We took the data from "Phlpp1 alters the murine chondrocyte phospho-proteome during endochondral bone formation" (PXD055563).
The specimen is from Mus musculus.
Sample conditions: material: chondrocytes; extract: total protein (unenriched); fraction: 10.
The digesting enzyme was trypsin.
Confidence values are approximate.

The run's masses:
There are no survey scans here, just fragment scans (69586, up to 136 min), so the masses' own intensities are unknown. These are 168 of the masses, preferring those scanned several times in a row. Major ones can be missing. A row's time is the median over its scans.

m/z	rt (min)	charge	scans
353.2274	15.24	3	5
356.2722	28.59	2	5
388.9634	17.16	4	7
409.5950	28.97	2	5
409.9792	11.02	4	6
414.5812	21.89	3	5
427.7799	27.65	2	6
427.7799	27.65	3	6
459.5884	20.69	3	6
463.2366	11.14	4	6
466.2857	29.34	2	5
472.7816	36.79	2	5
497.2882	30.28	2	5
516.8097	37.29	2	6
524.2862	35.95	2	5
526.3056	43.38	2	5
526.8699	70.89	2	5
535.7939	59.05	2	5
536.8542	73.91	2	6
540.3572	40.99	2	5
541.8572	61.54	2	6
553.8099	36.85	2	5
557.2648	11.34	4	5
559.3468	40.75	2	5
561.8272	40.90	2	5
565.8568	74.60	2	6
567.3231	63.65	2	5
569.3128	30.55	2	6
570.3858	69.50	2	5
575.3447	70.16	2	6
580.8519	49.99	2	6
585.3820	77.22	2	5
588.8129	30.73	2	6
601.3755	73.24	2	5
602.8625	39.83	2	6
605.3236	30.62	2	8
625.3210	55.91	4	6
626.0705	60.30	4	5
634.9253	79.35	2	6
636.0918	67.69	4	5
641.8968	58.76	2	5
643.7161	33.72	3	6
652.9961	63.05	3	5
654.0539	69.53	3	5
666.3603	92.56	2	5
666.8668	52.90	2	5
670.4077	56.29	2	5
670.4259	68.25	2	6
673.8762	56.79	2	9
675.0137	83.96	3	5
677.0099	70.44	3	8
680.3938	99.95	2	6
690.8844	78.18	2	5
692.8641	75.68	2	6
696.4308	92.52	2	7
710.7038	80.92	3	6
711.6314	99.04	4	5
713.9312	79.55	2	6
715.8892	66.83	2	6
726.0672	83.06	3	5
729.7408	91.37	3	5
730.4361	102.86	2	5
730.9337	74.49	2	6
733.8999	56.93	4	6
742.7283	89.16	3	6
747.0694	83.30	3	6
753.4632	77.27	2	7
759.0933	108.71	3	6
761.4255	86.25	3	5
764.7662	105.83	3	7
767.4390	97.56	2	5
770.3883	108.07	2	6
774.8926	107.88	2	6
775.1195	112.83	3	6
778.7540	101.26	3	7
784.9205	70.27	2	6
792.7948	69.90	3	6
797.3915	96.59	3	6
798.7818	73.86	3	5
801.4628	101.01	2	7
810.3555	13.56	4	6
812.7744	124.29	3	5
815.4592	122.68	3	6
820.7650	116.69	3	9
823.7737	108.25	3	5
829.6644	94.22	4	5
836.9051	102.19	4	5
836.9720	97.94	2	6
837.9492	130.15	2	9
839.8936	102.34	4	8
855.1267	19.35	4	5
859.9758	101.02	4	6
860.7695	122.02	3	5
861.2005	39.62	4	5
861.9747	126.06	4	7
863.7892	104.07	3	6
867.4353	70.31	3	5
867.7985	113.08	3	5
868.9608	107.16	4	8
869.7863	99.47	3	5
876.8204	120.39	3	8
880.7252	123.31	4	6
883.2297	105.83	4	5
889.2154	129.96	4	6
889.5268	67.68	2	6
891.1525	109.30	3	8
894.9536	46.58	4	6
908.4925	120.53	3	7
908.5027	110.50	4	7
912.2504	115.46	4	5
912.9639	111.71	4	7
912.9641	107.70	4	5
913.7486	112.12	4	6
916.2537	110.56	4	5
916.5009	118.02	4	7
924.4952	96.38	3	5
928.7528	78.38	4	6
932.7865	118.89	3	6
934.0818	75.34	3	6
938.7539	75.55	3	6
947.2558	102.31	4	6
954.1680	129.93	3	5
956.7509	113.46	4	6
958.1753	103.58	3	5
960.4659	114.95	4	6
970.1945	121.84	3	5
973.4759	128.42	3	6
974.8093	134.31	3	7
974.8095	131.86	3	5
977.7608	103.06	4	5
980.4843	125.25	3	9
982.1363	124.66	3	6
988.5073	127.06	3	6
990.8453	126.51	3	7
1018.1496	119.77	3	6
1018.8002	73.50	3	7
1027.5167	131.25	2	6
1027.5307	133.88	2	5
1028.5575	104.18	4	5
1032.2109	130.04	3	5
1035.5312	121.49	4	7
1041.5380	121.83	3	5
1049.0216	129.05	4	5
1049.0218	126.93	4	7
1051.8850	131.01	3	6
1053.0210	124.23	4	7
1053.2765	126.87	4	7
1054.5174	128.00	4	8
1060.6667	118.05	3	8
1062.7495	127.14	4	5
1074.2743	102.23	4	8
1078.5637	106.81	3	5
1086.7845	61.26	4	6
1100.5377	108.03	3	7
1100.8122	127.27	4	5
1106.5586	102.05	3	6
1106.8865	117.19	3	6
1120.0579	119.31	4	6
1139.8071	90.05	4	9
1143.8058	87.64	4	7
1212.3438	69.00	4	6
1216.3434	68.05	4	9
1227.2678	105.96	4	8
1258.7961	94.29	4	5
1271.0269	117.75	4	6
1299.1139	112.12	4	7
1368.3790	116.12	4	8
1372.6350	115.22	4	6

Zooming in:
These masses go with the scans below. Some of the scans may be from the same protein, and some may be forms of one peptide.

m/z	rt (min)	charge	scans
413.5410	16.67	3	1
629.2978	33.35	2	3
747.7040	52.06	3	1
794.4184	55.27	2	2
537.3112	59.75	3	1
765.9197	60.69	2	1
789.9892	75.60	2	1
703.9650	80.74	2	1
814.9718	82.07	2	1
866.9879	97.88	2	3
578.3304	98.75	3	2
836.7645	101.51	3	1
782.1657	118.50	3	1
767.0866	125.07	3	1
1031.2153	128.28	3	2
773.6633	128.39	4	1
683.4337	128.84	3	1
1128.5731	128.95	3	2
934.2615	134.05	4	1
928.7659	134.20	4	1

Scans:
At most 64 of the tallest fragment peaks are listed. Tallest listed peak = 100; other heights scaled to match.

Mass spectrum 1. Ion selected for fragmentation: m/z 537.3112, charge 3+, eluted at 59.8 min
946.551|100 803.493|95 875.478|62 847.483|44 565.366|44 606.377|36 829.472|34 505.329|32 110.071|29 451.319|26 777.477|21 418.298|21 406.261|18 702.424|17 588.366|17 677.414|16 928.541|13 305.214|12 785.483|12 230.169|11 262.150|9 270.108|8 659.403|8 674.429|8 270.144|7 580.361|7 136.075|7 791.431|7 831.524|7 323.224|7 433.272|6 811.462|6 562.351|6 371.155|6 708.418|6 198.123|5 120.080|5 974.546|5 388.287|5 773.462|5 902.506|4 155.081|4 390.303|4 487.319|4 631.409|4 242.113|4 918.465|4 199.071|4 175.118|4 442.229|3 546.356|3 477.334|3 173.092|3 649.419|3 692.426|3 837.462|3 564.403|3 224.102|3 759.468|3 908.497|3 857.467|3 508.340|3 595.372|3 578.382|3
Possible identities:
1. (+304.21)-LFHAEQEK(+304.21) (0.99)
From: Inositol 1,4,5-trisphosphate-gated calcium channel ITPR3 (Itpr3, P70227) (or a close relative)
Assignments:
946.551|100[?] 803.493|95[?] 875.478|62[?] 847.483|44[?] 565.366|44[b2] 606.377|36[?] 829.472|34[?] 505.329|32[?] 110.071|29[Imm-H] 451.319|26[y1] 777.477|21[?] 418.298|21[b1] 406.261|18[?] 702.424|17[b3] 588.366|17[?] 677.414|16[?] 928.541|13[?] 305.214|12[cleaved tag] 785.483|12[?] 230.169|11[?] 262.150|9[?] 270.108|8[?] 659.403|8[?] 674.429|8[a3] 270.144|7[?] 580.361|7[y2] 136.075|7[?] 791.431|7[?] 831.524|7[?] 323.224|7[?] 433.272|6[?] 811.462|6[?] 562.351|6[y2-H2O] 371.155|6[?] 708.418|6[y3] 198.123|5[?] 120.080|5[Imm-F] 974.546|5[?] 388.287|5[?] 773.462|5[b4] 902.506|4[b5] 155.081|4[?] 390.303|4[a1] 487.319|4[?] 631.409|4[?] 242.113|4[?] 918.465|4[?] 199.071|4[?] 175.118|4[?] 442.229|3[?] 546.356|3[?] 477.334|3[?] 173.092|3[?] 649.419|3[?] 692.426|3[?] 837.462|3[y4] 564.403|3[?] 224.102|3[?] 759.468|3[?] 908.497|3[y5] 857.467|3[?] 508.340|3[?] 595.372|3[?] 578.382|3[?]

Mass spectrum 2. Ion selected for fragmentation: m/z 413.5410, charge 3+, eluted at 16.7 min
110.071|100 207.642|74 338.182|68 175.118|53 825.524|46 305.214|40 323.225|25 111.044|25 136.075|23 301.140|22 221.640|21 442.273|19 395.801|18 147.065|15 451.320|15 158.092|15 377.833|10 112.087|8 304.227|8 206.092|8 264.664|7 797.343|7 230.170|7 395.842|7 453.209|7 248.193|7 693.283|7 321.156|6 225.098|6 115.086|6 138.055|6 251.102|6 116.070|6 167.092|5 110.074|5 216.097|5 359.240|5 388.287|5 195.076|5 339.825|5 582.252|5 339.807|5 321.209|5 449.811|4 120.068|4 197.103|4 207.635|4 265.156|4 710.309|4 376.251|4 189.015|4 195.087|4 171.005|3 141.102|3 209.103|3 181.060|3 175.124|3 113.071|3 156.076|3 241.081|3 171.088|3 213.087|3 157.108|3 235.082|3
Possible identities:
1. (+304.21)-HSQEDYR (0.99)
From: Inositol 1,4,5-trisphosphate-gated calcium channel ITPR3 (Itpr3, P70227)
Assignments:
110.071|100[Imm-H] 207.642|74[?] 338.182|68[y2] 175.118|53[y1] 825.524|46[?] 305.214|40[cleaved tag] 323.225|25[?] 111.044|25[?] 136.075|23[Imm-Y] 301.140|22[?] 221.640|21[b1²⁺] 442.273|19[b1] 395.801|18[?] 147.065|15[?] 451.320|15[?] 158.092|15[y1-NH3] 377.833|10[?] 112.087|8[Imm-R-NH3] 304.227|8[?] 206.092|8[?] 264.664|7[?] 797.343|7[y6] 230.170|7[?] 395.842|7[?] 453.209|7[y3] 248.193|7[?] 693.283|7[y5-NH3] 321.156|6[y2-NH3] 225.098|6[?] 115.086|6[?] 138.055|6[?] 251.102|6[?] 116.070|6[?] 167.092|5[?] 110.074|5[?] 216.097|5[internal SQ] 359.240|5[?] 388.287|5[?] 195.076|5[?] 339.825|5[?] 582.252|5[y4] 339.807|5[?] 321.209|5[?] 449.811|4[?] 120.068|4[?] 197.103|4[?] 207.635|4[?] 265.156|4[b2²⁺] 710.309|4[y5] 376.251|4[?] 189.015|4[?] 195.087|4[?] 171.005|3[?] 141.102|3[?] 209.103|3[?] 181.060|3[?] 175.124|3[?] 113.071|3[?] 156.076|3[?] 241.081|3[?] 171.088|3[?] 213.087|3[?] 157.108|3[y1-H2O] 235.082|3[?]

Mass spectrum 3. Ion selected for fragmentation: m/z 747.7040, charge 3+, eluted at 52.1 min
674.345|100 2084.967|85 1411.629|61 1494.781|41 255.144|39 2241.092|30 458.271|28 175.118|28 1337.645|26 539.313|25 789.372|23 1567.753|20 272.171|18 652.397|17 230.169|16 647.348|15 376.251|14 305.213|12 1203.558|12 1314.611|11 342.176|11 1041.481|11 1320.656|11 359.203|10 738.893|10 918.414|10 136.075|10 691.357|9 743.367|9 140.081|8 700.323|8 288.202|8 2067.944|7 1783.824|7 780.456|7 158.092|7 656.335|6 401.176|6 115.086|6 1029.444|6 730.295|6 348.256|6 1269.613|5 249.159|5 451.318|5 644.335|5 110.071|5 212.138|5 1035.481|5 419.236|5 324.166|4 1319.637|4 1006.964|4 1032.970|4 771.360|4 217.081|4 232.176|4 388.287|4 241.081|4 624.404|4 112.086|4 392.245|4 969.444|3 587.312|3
Possible identities:
1. (+304.21)-AYLQEEEREN(+0.98)SEVSPR (0.98)
From: Inositol 1,4,5-trisphosphate-gated calcium channel ITPR3 (Itpr3, P70227)
Assignments:
674.345|100[y6] 2084.967|85[?] 1411.629|61[?] 1494.781|41[?] 255.144|39[y2-NH3] 2241.092|30[prec] 458.271|28[y4] 175.118|28[y1] 1337.645|26[?] 539.313|25[b2] 789.372|23[y7] 1567.753|20[b10] 272.171|18[y2] 652.397|17[b3] 230.169|16[?] 647.348|15[?] 376.251|14[b1] 305.213|12[cleaved tag] 1203.558|12[y10] 1314.611|11[?] 342.176|11[y3-NH3] 1041.481|11[?] 1320.656|11[?] 359.203|10[y3] 738.893|10[?] 918.414|10[y8] 136.075|10[Imm-Y] 691.357|9[?] 743.367|9[?] 140.081|8[?] 700.323|8[?] 288.202|8[?] 2067.944|7[?] 1783.824|7[b12] 780.456|7[b4] 158.092|7[y1-NH3] 656.335|6[y6-H2O] 401.176|6[internal REN(+0.98)] 115.086|6[?] 1029.444|6[?] 730.295|6[?] 348.256|6[a1] 1269.613|5[?] 249.159|5[?] 451.318|5[?] 644.335|5[?] 110.071|5[?] 212.138|5[?] 1035.481|5[?] 419.236|5[?] 324.166|4[?] 1319.637|4[?] 1006.964|4[?] 1032.970|4[?] 771.360|4[y7-H2O] 217.081|4[internal SE] 232.176|4[?] 388.287|4[?] 241.081|4[?] 624.404|4[a3] 112.086|4[Imm-R-NH3] 392.245|4[?] 969.444|3[?] 587.312|3[y5]

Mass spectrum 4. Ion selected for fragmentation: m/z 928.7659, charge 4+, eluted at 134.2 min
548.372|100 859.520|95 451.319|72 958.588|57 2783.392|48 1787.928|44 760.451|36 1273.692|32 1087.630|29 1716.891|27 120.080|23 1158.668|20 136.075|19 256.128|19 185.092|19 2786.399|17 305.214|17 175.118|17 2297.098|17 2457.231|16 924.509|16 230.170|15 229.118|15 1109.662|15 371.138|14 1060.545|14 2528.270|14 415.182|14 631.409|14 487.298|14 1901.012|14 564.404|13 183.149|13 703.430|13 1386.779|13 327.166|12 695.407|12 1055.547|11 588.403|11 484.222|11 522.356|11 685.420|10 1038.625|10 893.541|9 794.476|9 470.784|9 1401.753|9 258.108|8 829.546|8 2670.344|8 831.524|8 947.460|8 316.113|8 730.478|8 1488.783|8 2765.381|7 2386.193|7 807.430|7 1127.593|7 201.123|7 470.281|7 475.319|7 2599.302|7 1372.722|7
Possible identities:
1. (+304.21)-GLIDGVVEADLVEALQEFGPISYVVVM(+15.99)PK(+304.21) (0.99)
From: Heterogeneous nuclear ribonucleoprotein L (Hnrnpl, Q8R081)
Assignments:
548.372|100[y2] 859.520|95[b6] 451.319|72[y1] 958.588|57[b7] 2783.392|48[?] 1787.928|44[?] 760.451|36[b5] 1273.692|32[b10] 1087.630|29[b8] 1716.891|27[?] 120.080|23[Imm-F] 1158.668|20[b9] 136.075|19[Imm-Y] 256.128|19[?] 185.092|19[?] 2786.399|17[?] 305.214|17[cleaved tag] 175.118|17[?] 2297.098|17[?] 2457.231|16[?] 924.509|16[prec-NH3⁴⁺] 230.170|15[?] 229.118|15[internal ID] 1109.662|15[?] 371.138|14[?] 1060.545|14[?] 2528.270|14[?] 415.182|14[internal VEAD] 631.409|14[y3-CH4SO] 487.298|14[?] 1901.012|14[?] 564.404|13[?] 183.149|13[?] 703.430|13[b4] 1386.779|13[b11] 327.166|12[?] 695.407|12[y3] 1055.547|11[?] 588.403|11[b3] 484.222|11[?] 522.356|11[?] 685.420|10[b4-H2O] 1038.625|10[?] 893.541|9[y5] 794.476|9[y4] 470.784|9[?] 1401.753|9[?] 258.108|8[internal QE] 829.546|8[y5-CH4SO] 2670.344|8[?] 831.524|8[a6] 947.460|8[?] 316.113|8[internal EAD] 730.478|8[y4-CH4SO] 1488.783|8[?] 2765.381|7[?] 2386.193|7[?] 807.430|7[?] 1127.593|7[?] 201.123|7[internal IS] 470.281|7[?] 475.319|7[b2] 2599.302|7[?] 1372.722|7[?]

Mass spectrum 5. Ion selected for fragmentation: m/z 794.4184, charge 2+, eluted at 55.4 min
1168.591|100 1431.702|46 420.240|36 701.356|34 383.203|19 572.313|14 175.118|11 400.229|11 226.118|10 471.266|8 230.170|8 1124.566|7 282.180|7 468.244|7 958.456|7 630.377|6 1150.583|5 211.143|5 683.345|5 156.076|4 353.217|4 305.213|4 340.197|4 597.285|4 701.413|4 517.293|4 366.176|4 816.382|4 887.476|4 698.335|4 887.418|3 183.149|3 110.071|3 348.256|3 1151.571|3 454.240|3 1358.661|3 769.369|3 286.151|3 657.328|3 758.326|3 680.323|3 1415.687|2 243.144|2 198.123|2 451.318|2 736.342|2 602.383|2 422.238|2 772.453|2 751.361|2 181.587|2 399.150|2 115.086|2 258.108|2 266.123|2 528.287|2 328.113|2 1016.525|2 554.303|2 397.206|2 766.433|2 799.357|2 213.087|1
Possible identities:
1. (+304.21)-DPLAADETAPQR (0.99)
From: Protein LTV1 homolog (Ltv1, Q6NSQ7)
Assignments:
1168.591|100[y11] 1431.702|46[?] 420.240|36[b1] 701.356|34[y6] 383.203|19[y3-NH3] 572.313|14[y5] 175.118|11[y1] 400.229|11[y3] 226.118|10[internal PQ] 471.266|8[y4] 230.170|8[?] 1124.566|7[?] 282.180|7[internal PLA] 468.244|7[internal PLAAD] 958.456|7[y9] 630.377|6[b3] 1150.583|5[y11-H2O] 211.143|5[internal PL] 683.345|5[y6-H2O] 156.076|4[?] 353.217|4[internal PLAA] 305.213|4[cleaved tag] 340.197|4[?] 597.285|4[internal PLAADE] 701.413|4[b4] 517.293|4[b2] 366.176|4[?] 816.382|4[y7] 887.476|4[b6] 698.335|4[?] 887.418|3[y8] 183.149|3[internal PL-CO] 110.071|3[?] 348.256|3[?] 1151.571|3[y11-NH3] 454.240|3[y4-NH3] 1358.661|3[?] 769.369|3[?] 286.151|3[y2-NH3] 657.328|3[?] 758.326|3[?] 680.323|3[?] 1415.687|2[?] 243.144|2[?] 198.123|2[internal PQ-CO] 451.318|2[?] 736.342|2[?] 602.383|2[a3] 422.238|2[?] 772.453|2[b5] 751.361|2[?] 181.587|2[?] 399.150|2[?] 115.086|2[?] 258.108|2[internal AAD] 266.123|2[?] 528.287|2[?] 328.113|2[?] 1016.525|2[b7] 554.303|2[y5-H2O] 397.206|2[?] 766.433|2[?] 799.357|2[y7-NH3] 213.087|1[?]

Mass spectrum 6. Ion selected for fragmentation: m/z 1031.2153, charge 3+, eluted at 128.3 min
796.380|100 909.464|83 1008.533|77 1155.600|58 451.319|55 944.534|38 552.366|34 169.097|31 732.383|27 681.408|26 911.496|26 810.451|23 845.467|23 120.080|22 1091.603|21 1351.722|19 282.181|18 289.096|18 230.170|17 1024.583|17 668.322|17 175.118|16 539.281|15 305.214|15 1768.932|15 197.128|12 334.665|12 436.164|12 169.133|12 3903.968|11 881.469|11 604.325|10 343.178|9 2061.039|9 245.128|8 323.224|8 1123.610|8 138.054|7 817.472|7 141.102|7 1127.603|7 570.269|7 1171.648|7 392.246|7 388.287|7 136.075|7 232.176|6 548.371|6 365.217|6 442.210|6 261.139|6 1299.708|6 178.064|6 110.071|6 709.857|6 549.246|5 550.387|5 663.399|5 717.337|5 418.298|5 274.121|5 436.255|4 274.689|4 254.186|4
Possible identities:
1. (+304.21)-SM(+15.99)EQIVFPVPAIC(+57.02)QFLTEETK(+304.21) (0.99)
From: Inositol 1,4,5-trisphosphate-gated calcium channel ITPR3 (Itpr3, P70227)
Assignments:
796.380|100[b4] 909.464|83[b5] 1008.533|77[b6] 1155.600|58[b7] 451.319|55[y1] 944.534|38[b6-CH4SO] 552.366|34[y2] 169.097|31[internal PA] 732.383|27[b4-CH4SO] 681.408|26[y3] 911.496|26[y5] 810.451|23[y4] 845.467|23[b5-CH4SO] 120.080|22[Imm-F] 1091.603|21[b7-CH4SO] 1351.722|19[b9] 282.181|18[internal PAI] 289.096|18[internal C(+57.02)Q] 230.170|17[?] 1024.583|17[y6] 668.322|17[b3] 175.118|16[?] 539.281|15[b2] 305.214|15[cleaved tag] 1768.932|15[?] 197.128|12[internal PV] 334.665|12[?] 436.164|12[internal C(+57.02)QF] 169.133|12[internal PV-CO] 3903.968|11[?] 881.469|11[a5] 604.325|10[b3-CH4SO] 343.178|9[?] 2061.039|9[?] 245.128|8[internal FP] 323.224|8[?] 1123.610|8[?] 138.054|7[?] 817.472|7[?] 141.102|7[internal PA-CO] 1127.603|7[a7] 570.269|7[internal PAIC(+57.02)Q] 1171.648|7[y7] 392.246|7[b1] 388.287|7[?] 136.075|7[?] 232.176|6[?] 548.371|6[?] 365.217|6[internal PVPA] 442.210|6[internal PAIC(+57.02)] 261.139|6[?] 1299.708|6[y8] 178.064|6[?] 110.071|6[?] 709.857|6[?] 549.246|5[internal IC(+57.02)QF] 550.387|5[?] 663.399|5[y3-H2O] 717.337|5[internal PAIC(+57.02)QF] 418.298|5[?] 274.121|5[internal IC(+57.02)] 436.255|4[?] 274.689|4[?] 254.186|4[?]

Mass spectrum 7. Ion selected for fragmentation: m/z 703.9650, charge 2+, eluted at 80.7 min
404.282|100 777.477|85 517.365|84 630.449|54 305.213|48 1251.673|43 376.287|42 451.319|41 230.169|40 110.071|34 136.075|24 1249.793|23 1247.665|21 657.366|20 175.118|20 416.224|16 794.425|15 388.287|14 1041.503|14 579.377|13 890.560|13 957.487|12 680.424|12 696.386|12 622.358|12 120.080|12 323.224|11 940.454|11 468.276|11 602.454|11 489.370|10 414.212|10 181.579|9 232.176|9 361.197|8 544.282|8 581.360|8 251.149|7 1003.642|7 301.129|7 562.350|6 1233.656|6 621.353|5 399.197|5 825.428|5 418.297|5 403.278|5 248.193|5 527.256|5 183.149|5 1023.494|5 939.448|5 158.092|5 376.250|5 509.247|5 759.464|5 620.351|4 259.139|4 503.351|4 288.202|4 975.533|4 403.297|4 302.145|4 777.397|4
Possible identities:
1. (+304.21)-VLLPTQK(+304.21) (0.99)
From: Protein LTV1 homolog (Ltv1, Q6NSQ7)
Assignments:
404.282|100[b1] 777.477|85[y4] 517.365|84[b2] 630.449|54[b3] 305.213|48[cleaved tag] 1251.673|43[?] 376.287|42[a1] 451.319|41[y1] 230.169|40[?] 110.071|34[?] 136.075|24[?] 1249.793|23[?] 1247.665|21[?] 657.366|20[?] 175.118|20[?] 416.224|16[?] 794.425|15[?] 388.287|14[?] 1041.503|14[?] 579.377|13[y2] 890.560|13[y5] 957.487|12[?] 680.424|12[y3] 696.386|12[?] 622.358|12[?] 120.080|12[?] 323.224|11[?] 940.454|11[?] 468.276|11[?] 602.454|11[a3] 489.370|10[a2] 414.212|10[?] 181.579|9[?] 232.176|9[?] 361.197|8[?] 544.282|8[?] 581.360|8[?] 251.149|7[?] 1003.642|7[y6] 301.129|7[?] 562.350|6[y2-NH3] 1233.656|6[?] 621.353|5[?] 399.197|5[?] 825.428|5[?] 418.297|5[?] 403.278|5[?] 248.193|5[?] 527.256|5[?] 183.149|5[?] 1023.494|5[?] 939.448|5[?] 158.092|5[?] 376.250|5[?] 509.247|5[?] 759.464|5[y4-H2O] 620.351|4[?] 259.139|4[?] 503.351|4[?] 288.202|4[?] 975.533|4[?] 403.297|4[?] 302.145|4[?] 777.397|4[?]
Probably mixed in: (+304.21)-YLDEDTIYHLQPSGR (3+, m/z 704.36): y1 = 175.118, y4 = 416.224, y5 = 544.282, b2 = 581.360, y6 = 657.366, b3 = 696.386, y7 = 794.425, b4 = 825.428, b5 = 940.454, y8 = 957.487, b6 = 1041.503

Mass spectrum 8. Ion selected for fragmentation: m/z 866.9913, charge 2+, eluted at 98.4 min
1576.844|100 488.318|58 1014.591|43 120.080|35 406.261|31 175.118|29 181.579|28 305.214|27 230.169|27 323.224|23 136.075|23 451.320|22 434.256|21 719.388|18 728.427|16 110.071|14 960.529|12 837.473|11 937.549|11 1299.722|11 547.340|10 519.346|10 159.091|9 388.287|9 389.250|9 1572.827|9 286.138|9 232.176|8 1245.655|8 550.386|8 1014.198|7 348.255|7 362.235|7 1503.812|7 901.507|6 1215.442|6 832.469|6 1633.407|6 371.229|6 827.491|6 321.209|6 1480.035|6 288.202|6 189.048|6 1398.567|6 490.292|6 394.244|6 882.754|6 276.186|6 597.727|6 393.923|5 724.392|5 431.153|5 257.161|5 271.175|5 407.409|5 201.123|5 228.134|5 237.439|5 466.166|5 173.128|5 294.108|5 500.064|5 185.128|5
Possible identities:
1. (+304.21)-EIGDIAGVADVTIR (0.99)
From: Transcription initiation factor IIB (Gtf2b, P62915)
Assignments:
1576.844|100[?] 488.318|58[y4] 1014.591|43[y10] 120.080|35[?] 406.261|31[a1] 175.118|29[y1] 181.579|28[?] 305.214|27[cleaved tag] 230.169|27[?] 323.224|23[?] 136.075|23[?] 451.320|22[?] 434.256|21[b1] 719.388|18[b4] 728.427|16[?] 110.071|14[?] 960.529|12[b7] 837.473|11[?] 937.549|11[?] 1299.722|11[y13] 547.340|10[b2] 519.346|10[a2] 159.091|9[?] 388.287|9[?] 389.250|9[y3] 1572.827|9[?] 286.138|9[internal IGD] 232.176|8[?] 1245.655|8[b10] 550.386|8[?] 1014.198|7[?] 348.255|7[?] 362.235|7[?] 1503.812|7[?] 901.507|6[y9] 1215.442|6[?] 832.469|6[b5] 1633.407|6[?] 371.229|6[?] 827.491|6[?] 321.209|6[?] 1480.035|6[?] 288.202|6[y2] 189.048|6[?] 1398.567|6[?] 490.292|6[?] 394.244|6[?] 882.754|6[?] 276.186|6[?] 597.727|6[?] 393.923|5[?] 724.392|5[?] 431.153|5[?] 257.161|5[?] 271.175|5[y2-NH3] 407.409|5[?] 201.123|5[?] 228.134|5[internal AGV] 237.439|5[?] 466.166|5[?] 173.128|5[?] 294.108|5[?] 500.064|5[?] 185.128|5[?]

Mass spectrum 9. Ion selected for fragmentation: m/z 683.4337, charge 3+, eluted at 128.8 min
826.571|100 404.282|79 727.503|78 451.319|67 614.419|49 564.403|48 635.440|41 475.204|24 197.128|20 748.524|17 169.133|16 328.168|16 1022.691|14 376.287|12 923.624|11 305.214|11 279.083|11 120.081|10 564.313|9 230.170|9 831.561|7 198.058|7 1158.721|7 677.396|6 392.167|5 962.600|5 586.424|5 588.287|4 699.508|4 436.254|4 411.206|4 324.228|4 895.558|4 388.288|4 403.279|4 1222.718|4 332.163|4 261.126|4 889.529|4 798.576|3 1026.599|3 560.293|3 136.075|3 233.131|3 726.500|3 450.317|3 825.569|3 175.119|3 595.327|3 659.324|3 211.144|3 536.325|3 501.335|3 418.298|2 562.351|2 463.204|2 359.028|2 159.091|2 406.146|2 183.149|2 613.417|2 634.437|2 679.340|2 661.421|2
Possible identities:
1. (+304.21)-VPIIVPVMM(+15.99)LAIK(+304.21) (0.95)
From: AP-3 complex subunit beta-1 (Ap3b1, Q9Z1T1)
Assignments:
826.571|100[b5] 404.282|79[b1] 727.503|78[b4] 451.319|67[y1] 614.419|49[b3] 564.403|48[y2] 635.440|41[y3] 475.204|24[internal PVMM(+15.99)] 197.128|20[internal VP] 748.524|17[y4] 169.133|16[internal VP-CO] 328.168|16[internal PVM] 1022.691|14[b7] 376.287|12[a1] 923.624|11[b6] 305.214|11[cleaved tag] 279.083|11[internal MM(+15.99)] 120.081|10[?] 564.313|9[?] 230.170|9[?] 831.561|7[y5-CH4SO] 198.058|7[?] 1158.721|7[y8-CH4SO] 677.396|6[?] 392.167|5[internal MM(+15.99)L] 962.600|5[y6-CH4SO] 586.424|5[a3] 588.287|4[internal PVMM(+15.99)L] 699.508|4[a4] 436.254|4[?] 411.206|4[?] 324.228|4[internal PII] 895.558|4[y5] 388.288|4[?] 403.279|4[?] 1222.718|4[y8] 332.163|4[internal M(+15.99)LA] 261.126|4[internal M(+15.99)L] 889.529|4[?] 798.576|3[a5] 1026.599|3[y6] 560.293|3[?] 136.075|3[?] 233.131|3[internal M(+15.99)L-CO] 726.500|3[?] 450.317|3[?] 825.569|3[?] 175.119|3[?] 595.327|3[?] 659.324|3[internal PVMM(+15.99)LA] 211.144|3[internal PI] 536.325|3[?] 501.335|3[b2] 418.298|2[?] 562.351|2[?] 463.204|2[internal MM(+15.99)LA] 359.028|2[?] 159.091|2[?] 406.146|2[?] 183.149|2[internal PI-CO] 613.417|2[?] 634.437|2[?] 679.340|2[?] 661.421|2[?]

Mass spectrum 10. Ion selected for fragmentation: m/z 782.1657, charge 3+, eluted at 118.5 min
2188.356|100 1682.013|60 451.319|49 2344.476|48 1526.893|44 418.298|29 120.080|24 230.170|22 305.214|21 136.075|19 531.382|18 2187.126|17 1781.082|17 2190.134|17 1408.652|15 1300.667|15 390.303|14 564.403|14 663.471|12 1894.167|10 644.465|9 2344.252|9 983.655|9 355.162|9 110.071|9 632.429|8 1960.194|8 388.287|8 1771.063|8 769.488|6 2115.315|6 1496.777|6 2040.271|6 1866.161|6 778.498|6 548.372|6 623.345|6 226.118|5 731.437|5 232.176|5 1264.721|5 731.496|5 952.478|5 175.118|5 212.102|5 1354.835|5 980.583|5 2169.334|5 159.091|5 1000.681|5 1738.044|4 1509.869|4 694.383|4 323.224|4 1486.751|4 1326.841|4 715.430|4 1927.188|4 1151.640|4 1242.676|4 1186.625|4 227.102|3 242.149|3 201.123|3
Possible identities:
1. (+304.21)-ILISLRPQELVDVIK(+304.21) (0.99)
From: Inositol 1,4,5-trisphosphate-gated calcium channel ITPR3 (Itpr3, P70227)
Assignments:
2188.356|100[?] 1682.013|60[b12] 451.319|49[y1] 2344.476|48[prec] 1526.893|44[?] 418.298|29[b1] 120.080|24[?] 230.170|22[?] 305.214|21[cleaved tag] 136.075|19[?] 531.382|18[b2] 2187.126|17[?] 1781.082|17[b13] 2190.134|17[?] 1408.652|15[?] 1300.667|15[?] 390.303|14[a1] 564.403|14[y2] 663.471|12[y3] 1894.167|10[b14] 644.465|9[b3] 2344.252|9[?] 983.655|9[b6-NH3] 355.162|9[internal PQE] 110.071|9[?] 632.429|8[?] 1960.194|8[?] 388.287|8[?] 1771.063|8[?] 769.488|6[?] 2115.315|6[?] 1496.777|6[?] 2040.271|6[?] 1866.161|6[a14] 778.498|6[y4] 548.372|6[?] 623.345|6[?] 226.118|5[?] 731.437|5[?] 232.176|5[?] 1264.721|5[?] 731.496|5[b4] 952.478|5[?] 175.118|5[?] 212.102|5[?] 1354.835|5[b9] 980.583|5[?] 2169.334|5[?] 159.091|5[?] 1000.681|5[b6] 1738.044|4[?] 1509.869|4[?] 694.383|4[?] 323.224|4[?] 1486.751|4[?] 1326.841|4[a9] 715.430|4[?] 1927.188|4[y14] 1151.640|4[?] 1242.676|4[?] 1186.625|4[?] 227.102|3[?] 242.149|3[?] 201.123|3[?]

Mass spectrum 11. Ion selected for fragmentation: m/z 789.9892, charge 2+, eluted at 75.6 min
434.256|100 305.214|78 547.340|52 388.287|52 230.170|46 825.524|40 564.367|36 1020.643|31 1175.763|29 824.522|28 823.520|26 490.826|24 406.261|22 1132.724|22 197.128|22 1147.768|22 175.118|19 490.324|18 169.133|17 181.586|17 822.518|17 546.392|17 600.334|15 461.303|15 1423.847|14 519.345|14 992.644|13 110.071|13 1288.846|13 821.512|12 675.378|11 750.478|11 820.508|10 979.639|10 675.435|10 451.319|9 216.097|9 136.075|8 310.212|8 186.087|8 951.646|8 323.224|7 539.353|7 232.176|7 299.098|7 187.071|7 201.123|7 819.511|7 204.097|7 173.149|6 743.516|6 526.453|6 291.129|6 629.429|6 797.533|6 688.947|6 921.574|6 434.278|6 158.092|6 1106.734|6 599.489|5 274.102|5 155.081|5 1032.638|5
Possible identities:
1. (+304.21)-ELK(+304.21)PVLSQG (0.99)
From: AP-3 complex subunit beta-1 (Ap3b1, Q9Z1T1)
Assignments:
434.256|100[b1] 305.214|78[cleaved tag] 547.340|52[b2] 388.287|52[?] 230.170|46[?] 825.524|40[?] 564.367|36[?] 1020.643|31[?] 1175.763|29[b5] 824.522|28[?] 823.520|26[?] 490.826|24[?] 406.261|22[a1] 1132.724|22[?] 197.128|22[?] 1147.768|22[a5] 175.118|19[?] 490.324|18[?] 169.133|17[?] 181.586|17[?] 822.518|17[?] 546.392|17[?] 600.334|15[y6] 461.303|15[?] 1423.847|14[?] 519.345|14[a2] 992.644|13[?] 110.071|13[?] 1288.846|13[b6] 821.512|12[?] 675.378|11[?] 750.478|11[?] 820.508|10[?] 979.639|10[b3] 675.435|10[?] 451.319|9[?] 216.097|9[?] 136.075|8[?] 310.212|8[internal PVL] 186.087|8[y2-H2O] 951.646|8[a3] 323.224|7[?] 539.353|7[?] 232.176|7[?] 299.098|7[?] 187.071|7[y2-NH3] 201.123|7[?] 819.511|7[?] 204.097|7[y2] 173.149|6[?] 743.516|6[?] 526.453|6[?] 291.129|6[y3] 629.429|6[internal K(+304.21)PV] 797.533|6[?] 688.947|6[?] 921.574|6[?] 434.278|6[?] 158.092|6[?] 1106.734|6[?] 599.489|5[?] 274.102|5[y3-NH3] 155.081|5[?] 1032.638|5[y7]

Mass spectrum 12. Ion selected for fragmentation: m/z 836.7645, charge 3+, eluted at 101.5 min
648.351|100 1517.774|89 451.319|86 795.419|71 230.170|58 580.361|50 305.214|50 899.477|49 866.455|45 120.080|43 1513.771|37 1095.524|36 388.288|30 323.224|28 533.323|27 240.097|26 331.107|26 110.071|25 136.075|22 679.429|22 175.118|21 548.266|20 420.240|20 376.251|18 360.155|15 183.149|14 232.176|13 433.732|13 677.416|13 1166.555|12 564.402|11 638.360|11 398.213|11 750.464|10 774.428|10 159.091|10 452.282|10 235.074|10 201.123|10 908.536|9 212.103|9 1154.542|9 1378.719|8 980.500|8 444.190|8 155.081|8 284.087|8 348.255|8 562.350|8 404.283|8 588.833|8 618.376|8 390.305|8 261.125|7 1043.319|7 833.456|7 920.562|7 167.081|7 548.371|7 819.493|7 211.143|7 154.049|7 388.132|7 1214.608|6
Possible identities:
1. (+304.21)-DLDFANDASSM(+15.99)LASAVEK(+304.21) (0.99)
From: Inositol 1,4,5-trisphosphate-gated calcium channel ITPR3 (Itpr3, P70227)
Assignments:
648.351|100[b3] 1517.774|89[?] 451.319|86[y1] 795.419|71[b4] 230.170|58[?] 580.361|50[y2] 305.214|50[cleaved tag] 899.477|49[?] 866.455|45[b5] 120.080|43[Imm-F] 1513.771|37[?] 1095.524|36[b7] 388.288|30[?] 323.224|28[?] 533.323|27[b2] 240.097|26[?] 331.107|26[?] 110.071|25[?] 136.075|22[?] 679.429|22[y3] 175.118|21[?] 548.266|20[?] 420.240|20[b1] 376.251|18[?] 360.155|15[?] 183.149|14[?] 232.176|13[?] 433.732|13[?] 677.416|13[?] 1166.555|12[b8] 564.402|11[?] 638.360|11[?] 398.213|11[?] 750.464|10[y4] 774.428|10[?] 159.091|10[?] 452.282|10[?] 235.074|10[internal SM(+15.99)] 201.123|10[?] 908.536|9[y6] 212.103|9[?] 1154.542|9[?] 1378.719|8[?] 980.500|8[b6] 444.190|8[?] 155.081|8[?] 284.087|8[?] 348.255|8[?] 562.350|8[y2-H2O] 404.283|8[?] 588.833|8[?] 618.376|8[?] 390.305|8[?] 261.125|7[internal M(+15.99)L] 1043.319|7[?] 833.456|7[?] 920.562|7[?] 167.081|7[?] 548.371|7[?] 819.493|7[y5-H2O] 211.143|7[?] 154.049|7[?] 388.132|7[?] 1214.608|6[?]

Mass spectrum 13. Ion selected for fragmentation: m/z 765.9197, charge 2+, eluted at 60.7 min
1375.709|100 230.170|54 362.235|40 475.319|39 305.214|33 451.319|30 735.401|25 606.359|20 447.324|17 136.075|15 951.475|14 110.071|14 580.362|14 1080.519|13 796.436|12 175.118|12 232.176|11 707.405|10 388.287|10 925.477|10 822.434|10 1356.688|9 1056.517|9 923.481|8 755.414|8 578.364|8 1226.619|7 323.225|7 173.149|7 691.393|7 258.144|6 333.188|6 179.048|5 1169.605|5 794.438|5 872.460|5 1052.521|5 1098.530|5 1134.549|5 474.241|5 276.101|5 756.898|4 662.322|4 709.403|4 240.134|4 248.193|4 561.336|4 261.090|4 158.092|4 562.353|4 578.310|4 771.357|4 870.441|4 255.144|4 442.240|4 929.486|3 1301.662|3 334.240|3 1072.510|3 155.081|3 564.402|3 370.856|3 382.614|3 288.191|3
Possible identities:
1. (+304.21)-GLMESEEK(+304.21) (0.99)
From: Inositol 1,4,5-trisphosphate-gated calcium channel ITPR3 (Itpr3, P70227)
Assignments:
1375.709|100[?] 230.170|54[?] 362.235|40[b1] 475.319|39[b2] 305.214|33[cleaved tag] 451.319|30[y1] 735.401|25[b4] 606.359|20[b3] 447.324|17[a2] 136.075|15[?] 951.475|14[b6] 110.071|14[?] 580.362|14[y2] 1080.519|13[b7] 796.436|12[y4] 175.118|12[?] 232.176|11[?] 707.405|10[a4] 388.287|10[?] 925.477|10[y5] 822.434|10[b5] 1356.688|9[?] 1056.517|9[y6] 923.481|8[a6] 755.414|8[?] 578.364|8[a3] 1226.619|7[?] 323.225|7[?] 173.149|7[?] 691.393|7[y3-H2O] 258.144|6[?] 333.188|6[?] 179.048|5[?] 1169.605|5[y7] 794.438|5[a5] 872.460|5[?] 1052.521|5[a7] 1098.530|5[?] 1134.549|5[?] 474.241|5[?] 276.101|5[?] 756.898|4[?] 662.322|4[?] 709.403|4[y3] 240.134|4[?] 248.193|4[?] 561.336|4[?] 261.090|4[?] 158.092|4[?] 562.353|4[y2-H2O] 578.310|4[?] 771.357|4[?] 870.441|4[?] 255.144|4[?] 442.240|4[?] 929.486|3[?] 1301.662|3[?] 334.240|3[a1] 1072.510|3[?] 155.081|3[?] 564.402|3[?] 370.856|3[?] 382.614|3[?] 288.191|3[?]

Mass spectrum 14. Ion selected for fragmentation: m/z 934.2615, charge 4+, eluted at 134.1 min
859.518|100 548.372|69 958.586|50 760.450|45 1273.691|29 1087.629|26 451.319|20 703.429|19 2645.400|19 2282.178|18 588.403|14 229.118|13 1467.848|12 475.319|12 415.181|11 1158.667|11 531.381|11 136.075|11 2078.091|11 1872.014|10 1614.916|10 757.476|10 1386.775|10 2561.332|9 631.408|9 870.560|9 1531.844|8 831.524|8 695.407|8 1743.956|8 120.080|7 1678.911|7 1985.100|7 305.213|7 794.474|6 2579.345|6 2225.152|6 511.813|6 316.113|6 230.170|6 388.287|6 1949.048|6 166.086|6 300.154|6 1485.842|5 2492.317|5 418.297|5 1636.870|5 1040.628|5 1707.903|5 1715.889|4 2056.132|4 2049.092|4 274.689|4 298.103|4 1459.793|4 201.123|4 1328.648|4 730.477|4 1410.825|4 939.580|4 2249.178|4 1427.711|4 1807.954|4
Against scan 4, this peptide measures about 21.98 Da heavier. Recurring here: that scan's b8, b9, b10, b11, y1, y2, y3 and y4.
Possible identities:
1. (+304.21)-GLIDGVVEADLVEALQEFGPISYVVVM(+15.99)PK(+304.21) plus a sodium ion in place of a proton (+21.982 Da), site not determined (0.90)
From: Heterogeneous nuclear ribonucleoprotein L (Hnrnpl, Q8R081)
Assignments:
859.518|100[b6] 548.372|69[y2] 958.586|50[b7] 760.450|45[b5] 1273.691|29[b10] 1087.629|26[b8] 451.319|20[y1] 703.429|19[b4] 2645.400|19[?] 2282.178|18[b19] 588.403|14[b3] 229.118|13[internal ID] 1467.848|12[?] 475.319|12[b2] 415.181|11[internal VEAD] 1158.667|11[b9] 531.381|11[?] 136.075|11[Imm-Y] 2078.091|11[b17] 1872.014|10[?] 1614.916|10[?] 757.476|10[?] 1386.775|10[b11] 2561.332|9[b22-H2O] 631.408|9[y3-CH4SO] 870.560|9[?] 1531.844|8[?] 831.524|8[a6] 695.407|8[y3] 1743.956|8[?] 120.080|7[Imm-F] 1678.911|7[?] 1985.100|7[?] 305.213|7[cleaved tag] 794.474|6[y4] 2579.345|6[b22] 2225.152|6[b18] 511.813|6[?] 316.113|6[internal EAD] 230.170|6[?] 388.287|6[?] 1949.048|6[b16] 166.086|6[?] 300.154|6[internal VEA] 1485.842|5[b12] 2492.317|5[b21] 418.297|5[?] 1636.870|5[b13] 1040.628|5[?] 1707.903|5[b14] 1715.889|4[?] 2056.132|4[?] 2049.092|4[?] 274.689|4[y2²⁺] 298.103|4[internal EAD-H2O] 1459.793|4[?] 201.123|4[internal IS] 1328.648|4[?] 730.477|4[y4-CH4SO] 1410.825|4[?] 939.580|4[?] 2249.178|4[y17] 1427.711|4[?] 1807.954|4[?]

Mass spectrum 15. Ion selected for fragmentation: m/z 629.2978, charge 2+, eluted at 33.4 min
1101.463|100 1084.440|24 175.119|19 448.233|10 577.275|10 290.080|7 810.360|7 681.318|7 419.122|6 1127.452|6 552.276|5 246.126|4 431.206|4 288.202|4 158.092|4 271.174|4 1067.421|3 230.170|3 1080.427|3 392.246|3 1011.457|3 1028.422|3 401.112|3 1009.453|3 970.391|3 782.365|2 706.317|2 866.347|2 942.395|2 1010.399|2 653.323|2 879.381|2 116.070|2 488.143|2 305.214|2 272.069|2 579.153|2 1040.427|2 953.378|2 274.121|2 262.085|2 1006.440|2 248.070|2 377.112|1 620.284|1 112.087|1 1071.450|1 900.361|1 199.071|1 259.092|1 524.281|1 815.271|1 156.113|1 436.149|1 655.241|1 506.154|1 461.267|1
Possible identities:
1. (+304.21)-SC(+57.02)EEC(+57.02)LR (0.99)
From: Pituitary tumor-transforming gene 1 protein-interacting protein (Pttg1ip, Q8R143)
Assignments:
1101.463|100[?] 1084.440|24[?] 175.119|19[y1] 448.233|10[y3] 577.275|10[y4] 290.080|7[?] 810.360|7[b4] 681.318|7[b3] 419.122|6[internal C(+57.02)EE] 1127.452|6[?] 552.276|5[b2] 246.126|4[?] 431.206|4[y3-NH3] 288.202|4[y2] 158.092|4[y1-NH3] 271.174|4[y2-NH3] 1067.421|3[?] 230.170|3[?] 1080.427|3[?] 392.246|3[b1] 1011.457|3[?] 1028.422|3[?] 401.112|3[internal C(+57.02)EE-H2O] 1009.453|3[?] 970.391|3[b5] 782.365|2[a4] 706.317|2[y5] 866.347|2[y6] 942.395|2[a5] 1010.399|2[?] 653.323|2[a3] 879.381|2[?] 116.070|2[?] 488.143|2[?] 305.214|2[cleaved tag] 272.069|2[?] 579.153|2[internal C(+57.02)EEC(+57.02)] 1040.427|2[?] 953.378|2[?] 274.121|2[?] 262.085|2[?] 1006.440|2[?] 248.070|2[?] 377.112|1[?] 620.284|1[?] 112.087|1[Imm-R-NH3] 1071.450|1[?] 900.361|1[?] 199.071|1[?] 259.092|1[?] 524.281|1[a2] 815.271|1[?] 156.113|1[?] 436.149|1[?] 655.241|1[?] 506.154|1[?] 461.267|1[?]

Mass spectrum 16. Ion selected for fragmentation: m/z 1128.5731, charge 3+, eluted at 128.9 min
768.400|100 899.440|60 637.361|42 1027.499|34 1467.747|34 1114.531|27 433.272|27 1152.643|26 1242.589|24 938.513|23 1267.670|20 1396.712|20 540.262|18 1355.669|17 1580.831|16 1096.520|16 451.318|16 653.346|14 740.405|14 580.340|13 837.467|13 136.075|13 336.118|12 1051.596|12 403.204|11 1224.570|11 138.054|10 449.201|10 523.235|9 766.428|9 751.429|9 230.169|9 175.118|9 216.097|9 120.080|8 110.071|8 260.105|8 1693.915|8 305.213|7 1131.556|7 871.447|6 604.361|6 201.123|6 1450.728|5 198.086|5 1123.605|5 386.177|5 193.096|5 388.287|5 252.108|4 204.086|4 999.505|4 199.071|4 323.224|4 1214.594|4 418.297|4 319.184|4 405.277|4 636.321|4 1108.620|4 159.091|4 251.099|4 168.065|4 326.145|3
Possible identities:
1. (+304.21)-QFGMMQSQIGYDILAEDTITALLHNNR (0.99)
From: Inositol 1,4,5-trisphosphate-gated calcium channel ITPR3 (Itpr3, P70227)
Assignments:
768.400|100[b4] 899.440|60[b5] 637.361|42[b3] 1027.499|34[b6] 1467.747|34[y13] 1114.531|27[b7] 433.272|27[b1] 1152.643|26[y10] 1242.589|24[b8] 938.513|23[y8] 1267.670|20[y11] 1396.712|20[y12] 540.262|18[y4] 1355.669|17[b9] 1580.831|16[y14] 1096.520|16[b7-H2O] 451.318|16[?] 653.346|14[y5] 740.405|14[a4] 580.340|13[b2] 837.467|13[y7] 136.075|13[Imm-Y] 336.118|12[internal GYD] 1051.596|12[y9] 403.204|11[y3] 1224.570|11[b8-H2O] 138.054|10[?] 449.201|10[internal IGYD] 523.235|9[y4-NH3] 766.428|9[y6] 751.429|9[?] 230.169|9[?] 175.118|9[y1] 216.097|9[internal QS] 120.080|8[Imm-F] 110.071|8[Imm-H] 260.105|8[internal MQ] 1693.915|8[y15] 305.213|7[cleaved tag] 1131.556|7[?] 871.447|6[a5] 604.361|6[?] 201.123|6[?] 1450.728|5[y13-NH3] 198.086|5[internal QS-H2O] 1123.605|5[?] 386.177|5[y3-NH3] 193.096|5[?] 388.287|5[?] 252.108|4[internal HN] 204.086|4[?] 999.505|4[a6] 199.071|4[?] 323.224|4[?] 1214.594|4[a8] 418.297|4[?] 319.184|4[?] 405.277|4[a1] 636.321|4[y5-NH3] 1108.620|4[?] 159.091|4[?] 251.099|4[?] 168.065|4[?] 326.145|3[?]

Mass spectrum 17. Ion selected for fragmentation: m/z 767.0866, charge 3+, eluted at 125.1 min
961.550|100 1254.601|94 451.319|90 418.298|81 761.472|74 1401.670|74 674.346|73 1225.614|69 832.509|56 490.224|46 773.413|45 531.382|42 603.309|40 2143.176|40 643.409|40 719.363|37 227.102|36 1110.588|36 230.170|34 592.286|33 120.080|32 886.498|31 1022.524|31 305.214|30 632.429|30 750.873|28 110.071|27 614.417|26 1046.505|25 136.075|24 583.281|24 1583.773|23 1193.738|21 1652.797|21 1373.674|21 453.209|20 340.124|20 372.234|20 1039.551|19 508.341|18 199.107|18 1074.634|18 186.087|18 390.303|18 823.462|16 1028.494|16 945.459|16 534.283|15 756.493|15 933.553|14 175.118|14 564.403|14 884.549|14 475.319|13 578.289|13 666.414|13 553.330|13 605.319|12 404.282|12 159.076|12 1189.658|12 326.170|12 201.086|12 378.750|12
Possible identities:
1. (+304.21)-ILTEAEIDAH(+15.99)LVALAERD (0.90)
From: Proteasome subunit alpha type-6 (Psma6, Q9QUM9)
Assignments:
961.550|100[b6] 1254.601|94[?] 451.319|90[?] 418.298|81[b1] 761.472|74[b4] 1401.670|74[?] 674.346|73[y6] 1225.614|69[y11] 832.509|56[b5] 490.224|46[y4] 773.413|45[y7] 531.382|42[b2] 603.309|40[y5] 2143.176|40[?] 643.409|40[?] 719.363|37[?] 227.102|36[?] 1110.588|36[y10] 230.170|34[?] 592.286|33[?] 120.080|32[?] 886.498|31[y8] 1022.524|31[y9-NH3] 305.214|30[cleaved tag] 632.429|30[b3] 750.873|28[?] 110.071|27[Imm-H] 614.417|26[b3-H2O] 1046.505|25[?] 136.075|24[?] 583.281|24[?] 1583.773|23[?] 1193.738|21[?] 1652.797|21[?] 1373.674|21[?] 453.209|20[internal IDAH(+15.99)] 340.124|20[internal DAH(+15.99)] 372.234|20[?] 1039.551|19[y9] 508.341|18[?] 199.107|18[?] 1074.634|18[b7] 186.087|18[?] 390.303|18[a1] 823.462|16[?] 1028.494|16[?] 945.459|16[?] 534.283|15[?] 756.493|15[?] 933.553|14[a6] 175.118|14[?] 564.403|14[?] 884.549|14[?] 475.319|13[?] 578.289|13[?] 666.414|13[?] 553.330|13[?] 605.319|12[?] 404.282|12[?] 159.076|12[?] 1189.658|12[b8] 326.170|12[?] 201.086|12[internal EA] 378.750|12[?]

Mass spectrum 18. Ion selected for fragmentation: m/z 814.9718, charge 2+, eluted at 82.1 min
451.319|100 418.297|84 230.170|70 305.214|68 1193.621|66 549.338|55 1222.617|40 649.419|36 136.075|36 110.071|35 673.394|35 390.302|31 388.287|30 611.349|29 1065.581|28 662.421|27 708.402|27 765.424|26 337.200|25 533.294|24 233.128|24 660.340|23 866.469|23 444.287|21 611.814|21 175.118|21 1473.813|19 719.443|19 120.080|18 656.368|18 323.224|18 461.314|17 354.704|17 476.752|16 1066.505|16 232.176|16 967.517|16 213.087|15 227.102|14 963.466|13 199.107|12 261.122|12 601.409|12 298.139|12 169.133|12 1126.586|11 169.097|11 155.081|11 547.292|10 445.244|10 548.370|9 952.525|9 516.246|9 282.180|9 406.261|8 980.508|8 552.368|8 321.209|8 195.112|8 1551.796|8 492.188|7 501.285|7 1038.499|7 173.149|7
Possible identities:
1. (+304.21)-LMLGTC(+57.02)PTK(+304.21) (0.99)
From: Inositol 1,4,5-trisphosphate-gated calcium channel ITPR3 (Itpr3, P70227)
Assignments:
451.319|100[y1] 418.297|84[b1] 230.170|70[?] 305.214|68[cleaved tag] 1193.621|66[y8-H2O] 549.338|55[b2] 1222.617|40[?] 649.419|36[y3] 136.075|36[?] 110.071|35[?] 673.394|35[?] 390.302|31[a1] 388.287|30[?] 611.349|29[?] 1065.581|28[?] 662.421|27[b3] 708.402|27[?] 765.424|26[?] 337.200|25[?] 533.294|24[?] 233.128|24[?] 660.340|23[?] 866.469|23[?] 444.287|21[?] 611.814|21[?] 175.118|21[?] 1473.813|19[?] 719.443|19[b4] 120.080|18[?] 656.368|18[?] 323.224|18[?] 461.314|17[?] 354.704|17[?] 476.752|16[?] 1066.505|16[?] 232.176|16[?] 967.517|16[y6] 213.087|15[?] 227.102|14[?] 963.466|13[?] 199.107|12[?] 261.122|12[?] 601.409|12[?] 298.139|12[?] 169.133|12[?] 1126.586|11[?] 169.097|11[?] 155.081|11[?] 547.292|10[?] 445.244|10[?] 548.370|9[?] 952.525|9[?] 516.246|9[?] 282.180|9[?] 406.261|8[?] 980.508|8[?] 552.368|8[y2] 321.209|8[?] 195.112|8[?] 1551.796|8[?] 492.188|7[?] 501.285|7[?] 1038.499|7[?] 173.149|7[?]

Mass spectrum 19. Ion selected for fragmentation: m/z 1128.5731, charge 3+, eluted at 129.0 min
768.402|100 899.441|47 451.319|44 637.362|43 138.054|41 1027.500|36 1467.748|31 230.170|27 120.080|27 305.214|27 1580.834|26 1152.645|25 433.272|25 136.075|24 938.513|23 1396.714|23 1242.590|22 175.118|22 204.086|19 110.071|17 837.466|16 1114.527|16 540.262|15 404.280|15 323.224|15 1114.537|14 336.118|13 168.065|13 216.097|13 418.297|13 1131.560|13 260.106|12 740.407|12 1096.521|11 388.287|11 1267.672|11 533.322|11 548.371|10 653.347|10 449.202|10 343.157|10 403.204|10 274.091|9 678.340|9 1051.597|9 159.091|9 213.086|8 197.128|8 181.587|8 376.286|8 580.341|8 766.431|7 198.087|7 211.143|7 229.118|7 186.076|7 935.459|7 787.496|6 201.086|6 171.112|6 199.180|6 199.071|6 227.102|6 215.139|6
Same precursor as scan 16 and at about the same time. Recurring here: that scan's y7, y8, y9, y10, y11, y12, y13 and y14.
Possible identities:
1. (+304.21)-QFGMMQSQIGYDILAEDTITALLHNNR (0.99)
From: Inositol 1,4,5-trisphosphate-gated calcium channel ITPR3 (Itpr3, P70227)
Assignments:
768.402|100[b4] 899.441|47[b5] 451.319|44[?] 637.362|43[b3] 138.054|41[?] 1027.500|36[b6] 1467.748|31[y13] 230.170|27[?] 120.080|27[Imm-F] 305.214|27[cleaved tag] 1580.834|26[y14] 1152.645|25[y10] 433.272|25[b1] 136.075|24[Imm-Y] 938.513|23[y8] 1396.714|23[y12] 1242.590|22[b8] 175.118|22[y1] 204.086|19[?] 110.071|17[Imm-H] 837.466|16[y7] 1114.527|16[?] 540.262|15[y4] 404.280|15[?] 323.224|15[?] 1114.537|14[b7] 336.118|13[internal GYD] 168.065|13[?] 216.097|13[internal QS] 418.297|13[?] 1131.560|13[?] 260.106|12[internal MQ] 740.407|12[a4] 1096.521|11[b7-H2O] 388.287|11[?] 1267.672|11[y11] 533.322|11[?] 548.371|10[?] 653.347|10[y5] 449.202|10[internal IGYD] 343.157|10[?] 403.204|10[y3] 274.091|9[?] 678.340|9[?] 1051.597|9[y9] 159.091|9[?] 213.086|8[?] 197.128|8[internal TI-H2O] 181.587|8[?] 376.286|8[?] 580.341|8[b2] 766.431|7[y6] 198.087|7[internal QS-H2O] 211.143|7[?] 229.118|7[internal DI] 186.076|7[?] 935.459|7[y25³⁺] 787.496|6[?] 201.086|6[internal AE] 171.112|6[internal IG] 199.180|6[?] 199.071|6[?] 227.102|6[?] 215.139|6[internal TI]

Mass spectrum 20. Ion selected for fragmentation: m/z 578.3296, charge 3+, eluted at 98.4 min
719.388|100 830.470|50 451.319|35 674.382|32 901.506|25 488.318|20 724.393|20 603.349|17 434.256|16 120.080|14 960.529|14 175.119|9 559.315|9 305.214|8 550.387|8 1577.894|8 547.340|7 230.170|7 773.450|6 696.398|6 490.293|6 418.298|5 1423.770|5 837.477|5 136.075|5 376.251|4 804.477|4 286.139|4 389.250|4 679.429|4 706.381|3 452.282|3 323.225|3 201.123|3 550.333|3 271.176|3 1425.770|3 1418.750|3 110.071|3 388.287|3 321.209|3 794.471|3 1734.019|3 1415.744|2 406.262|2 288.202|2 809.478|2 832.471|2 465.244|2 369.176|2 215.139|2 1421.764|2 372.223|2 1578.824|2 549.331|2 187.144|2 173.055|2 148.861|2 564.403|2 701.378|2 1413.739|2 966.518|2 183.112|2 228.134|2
The same neutral mass as scan 8, at another charge and at about the same time. Recurring here: that scan's b4, b5, b7, y1, y2, y3, y4 and y9.
Possible identities:
1. (+304.21)-EIGDIAGVADVTIR (0.99)
From: Transcription initiation factor IIB (Gtf2b, P62915)
Assignments:
719.388|100[b4] 830.470|50[y8] 451.319|35[?] 674.382|32[y6] 901.506|25[y9] 488.318|20[y4] 724.393|20[?] 603.349|17[y5] 434.256|16[b1] 120.080|14[?] 960.529|14[b7] 175.119|9[y1] 559.315|9[?] 305.214|8[cleaved tag] 550.387|8[?] 1577.894|8[?] 547.340|7[b2] 230.170|7[?] 773.450|6[y7] 696.398|6[?] 490.293|6[?] 418.298|5[?] 1423.770|5[?] 837.477|5[?] 136.075|5[?] 376.251|4[?] 804.477|4[a5] 286.139|4[internal IGD] 389.250|4[y3] 679.429|4[?] 706.381|3[?] 452.282|3[?] 323.225|3[?] 201.123|3[internal VT] 550.333|3[?] 271.176|3[y2-NH3] 1425.770|3[?] 1418.750|3[?] 110.071|3[?] 388.287|3[?] 321.209|3[?] 794.471|3[?] 1734.019|3[?] 1415.744|2[?] 406.262|2[a1] 288.202|2[y2] 809.478|2[?] 832.471|2[b5] 465.244|2[?] 369.176|2[?] 215.139|2[internal TI] 1421.764|2[?] 372.223|2[y3-NH3] 1578.824|2[?] 549.331|2[?] 187.144|2[internal TI-CO] 173.055|2[internal GD] 148.861|2[?] 564.403|2[?] 701.378|2[b4-H2O] 1413.739|2[?] 966.518|2[?] 183.112|2[internal VT-H2O] 228.134|2[internal AGV]

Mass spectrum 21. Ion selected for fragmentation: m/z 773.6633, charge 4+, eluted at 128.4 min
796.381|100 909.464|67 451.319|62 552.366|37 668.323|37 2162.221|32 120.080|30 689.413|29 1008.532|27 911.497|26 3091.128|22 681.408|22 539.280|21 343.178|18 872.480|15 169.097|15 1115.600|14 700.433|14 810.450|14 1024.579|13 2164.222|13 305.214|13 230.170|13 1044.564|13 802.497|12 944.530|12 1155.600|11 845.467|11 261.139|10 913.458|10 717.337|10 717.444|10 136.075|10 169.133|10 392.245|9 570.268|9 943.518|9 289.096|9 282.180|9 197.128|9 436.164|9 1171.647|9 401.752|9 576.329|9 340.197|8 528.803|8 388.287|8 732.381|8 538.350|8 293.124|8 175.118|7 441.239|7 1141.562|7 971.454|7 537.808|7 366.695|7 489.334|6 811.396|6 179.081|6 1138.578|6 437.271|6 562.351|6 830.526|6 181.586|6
The same neutral mass as scan 6, at another charge and at about the same time. Recurring here: that scan's b7, y1, y2, y3, y4, y5, y6 and y7.
Possible identities:
1. (+304.21)-SM(+15.99)EQIVFPVPAIC(+57.02)QFLTEETK(+304.21) (0.99)
From: Inositol 1,4,5-trisphosphate-gated calcium channel ITPR3 (Itpr3, P70227)
Assignments:
796.381|100[b4] 909.464|67[b5] 451.319|62[y1] 552.366|37[y2] 668.323|37[b3] 2162.221|32[?] 120.080|30[Imm-F] 689.413|29[?] 1008.532|27[b6] 911.497|26[y5] 3091.128|22[?] 681.408|22[y3] 539.280|21[b2] 343.178|18[?] 872.480|15[?] 169.097|15[internal PA] 1115.600|14[?] 700.433|14[?] 810.450|14[y4] 1024.579|13[y6] 2164.222|13[?] 305.214|13[cleaved tag] 230.170|13[?] 1044.564|13[?] 802.497|12[?] 944.530|12[b6-CH4SO] 1155.600|11[b7] 845.467|11[b5-CH4SO] 261.139|10[?] 913.458|10[?] 717.337|10[internal PAIC(+57.02)QF] 717.444|10[?] 136.075|10[?] 169.133|10[internal PV-CO] 392.245|9[b1] 570.268|9[internal PAIC(+57.02)Q] 943.518|9[?] 289.096|9[internal C(+57.02)Q] 282.180|9[internal PAI] 197.128|9[internal PV] 436.164|9[internal C(+57.02)QF] 1171.647|9[y7] 401.752|9[?] 576.329|9[?] 340.197|8[?] 528.803|8[?] 388.287|8[?] 732.381|8[b4-CH4SO] 538.350|8[?] 293.124|8[?] 175.118|7[?] 441.239|7[?] 1141.562|7[?] 971.454|7[?] 537.808|7[?] 366.695|7[?] 489.334|6[?] 811.396|6[?] 179.081|6[?] 1138.578|6[b7-NH3] 437.271|6[?] 562.351|6[?] 830.526|6[?] 181.586|6[?]

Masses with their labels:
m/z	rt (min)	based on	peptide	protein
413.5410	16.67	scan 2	(+304.21)-HSQEDYR	Itpr3
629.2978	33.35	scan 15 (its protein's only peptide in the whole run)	(+304.21)-SC(+57.02)EEC(+57.02)LR	Pttg1ip (rests on one peptide)
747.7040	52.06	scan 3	(+304.21)-AYLQEEEREN(+0.98)SEVSPR	Itpr3
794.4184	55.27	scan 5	(+304.21)-DPLAADETAPQR	Ltv1
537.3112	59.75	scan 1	(+304.21)-LFHAEQEK(+304.21)	Itpr3 (or a close relative)
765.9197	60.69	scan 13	(+304.21)-GLMESEEK(+304.21)	Itpr3
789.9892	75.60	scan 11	(+304.21)-ELK(+304.21)PVLSQG	Ap3b1
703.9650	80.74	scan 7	(+304.21)-VLLPTQK(+304.21)	Ltv1
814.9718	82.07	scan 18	(+304.21)-LMLGTC(+57.02)PTK(+304.21)	Itpr3
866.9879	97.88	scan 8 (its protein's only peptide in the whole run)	(+304.21)-EIGDIAGVADVTIR	Gtf2b (rests on one peptide)
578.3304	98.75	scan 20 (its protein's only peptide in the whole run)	(+304.21)-EIGDIAGVADVTIR	Gtf2b (rests on one peptide)
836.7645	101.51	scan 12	(+304.21)-DLDFANDASSM(+15.99)LASAVEK(+304.21)	Itpr3
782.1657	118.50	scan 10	(+304.21)-ILISLRPQELVDVIK(+304.21)	Itpr3
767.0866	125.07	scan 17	(+304.21)-ILTEAEIDAH(+15.99)LVALAERD	Psma6
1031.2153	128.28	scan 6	(+304.21)-SM(+15.99)EQIVFPVPAIC(+57.02)QFLTEETK(+304.21)	Itpr3
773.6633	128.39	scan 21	(+304.21)-SM(+15.99)EQIVFPVPAIC(+57.02)QFLTEETK(+304.21)	Itpr3
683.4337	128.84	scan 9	(+304.21)-VPIIVPVMM(+15.99)LAIK(+304.21)	Ap3b1
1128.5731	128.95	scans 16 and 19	(+304.21)-QFGMMQSQIGYDILAEDTITALLHNNR	Itpr3
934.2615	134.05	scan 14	(+304.21)-GLIDGVVEADLVEALQEFGPISYVVVM(+15.99)PK(+304.21) and a sodium ion in place of a proton (+21.982 Da), position not fixed by the fragments	Hnrnpl
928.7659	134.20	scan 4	(+304.21)-GLIDGVVEADLVEALQEFGPISYVVVM(+15.99)PK(+304.21)	Hnrnpl

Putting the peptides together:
- Scans 1, 2, 3, 6, 10, 12, 13, 16, 18, 19 and 21: 9 peptides of Inositol 1,4,5-trisphosphate-gated calcium channel ITPR3 (Itpr3, P70227). These scans cover residues 243-250, 415-423, 441-458, 562-568, 577-603, 1653-1660, 2015-2029, 2031-2046 and 2131-2151 of its 2670 residues. 1 of the peptides could also come from a close relative.
- Scans 5 and 7: 2 peptides of Protein LTV1 homolog (Ltv1, Q6NSQ7). These scans cover residues 27-45 of its 470 residues.
- Scans 9 and 11: 2 peptides of AP-3 complex subunit beta-1 (Ap3b1, Q9Z1T1). These scans cover residues 144-156 and 1097-1105 of its 1105 residues.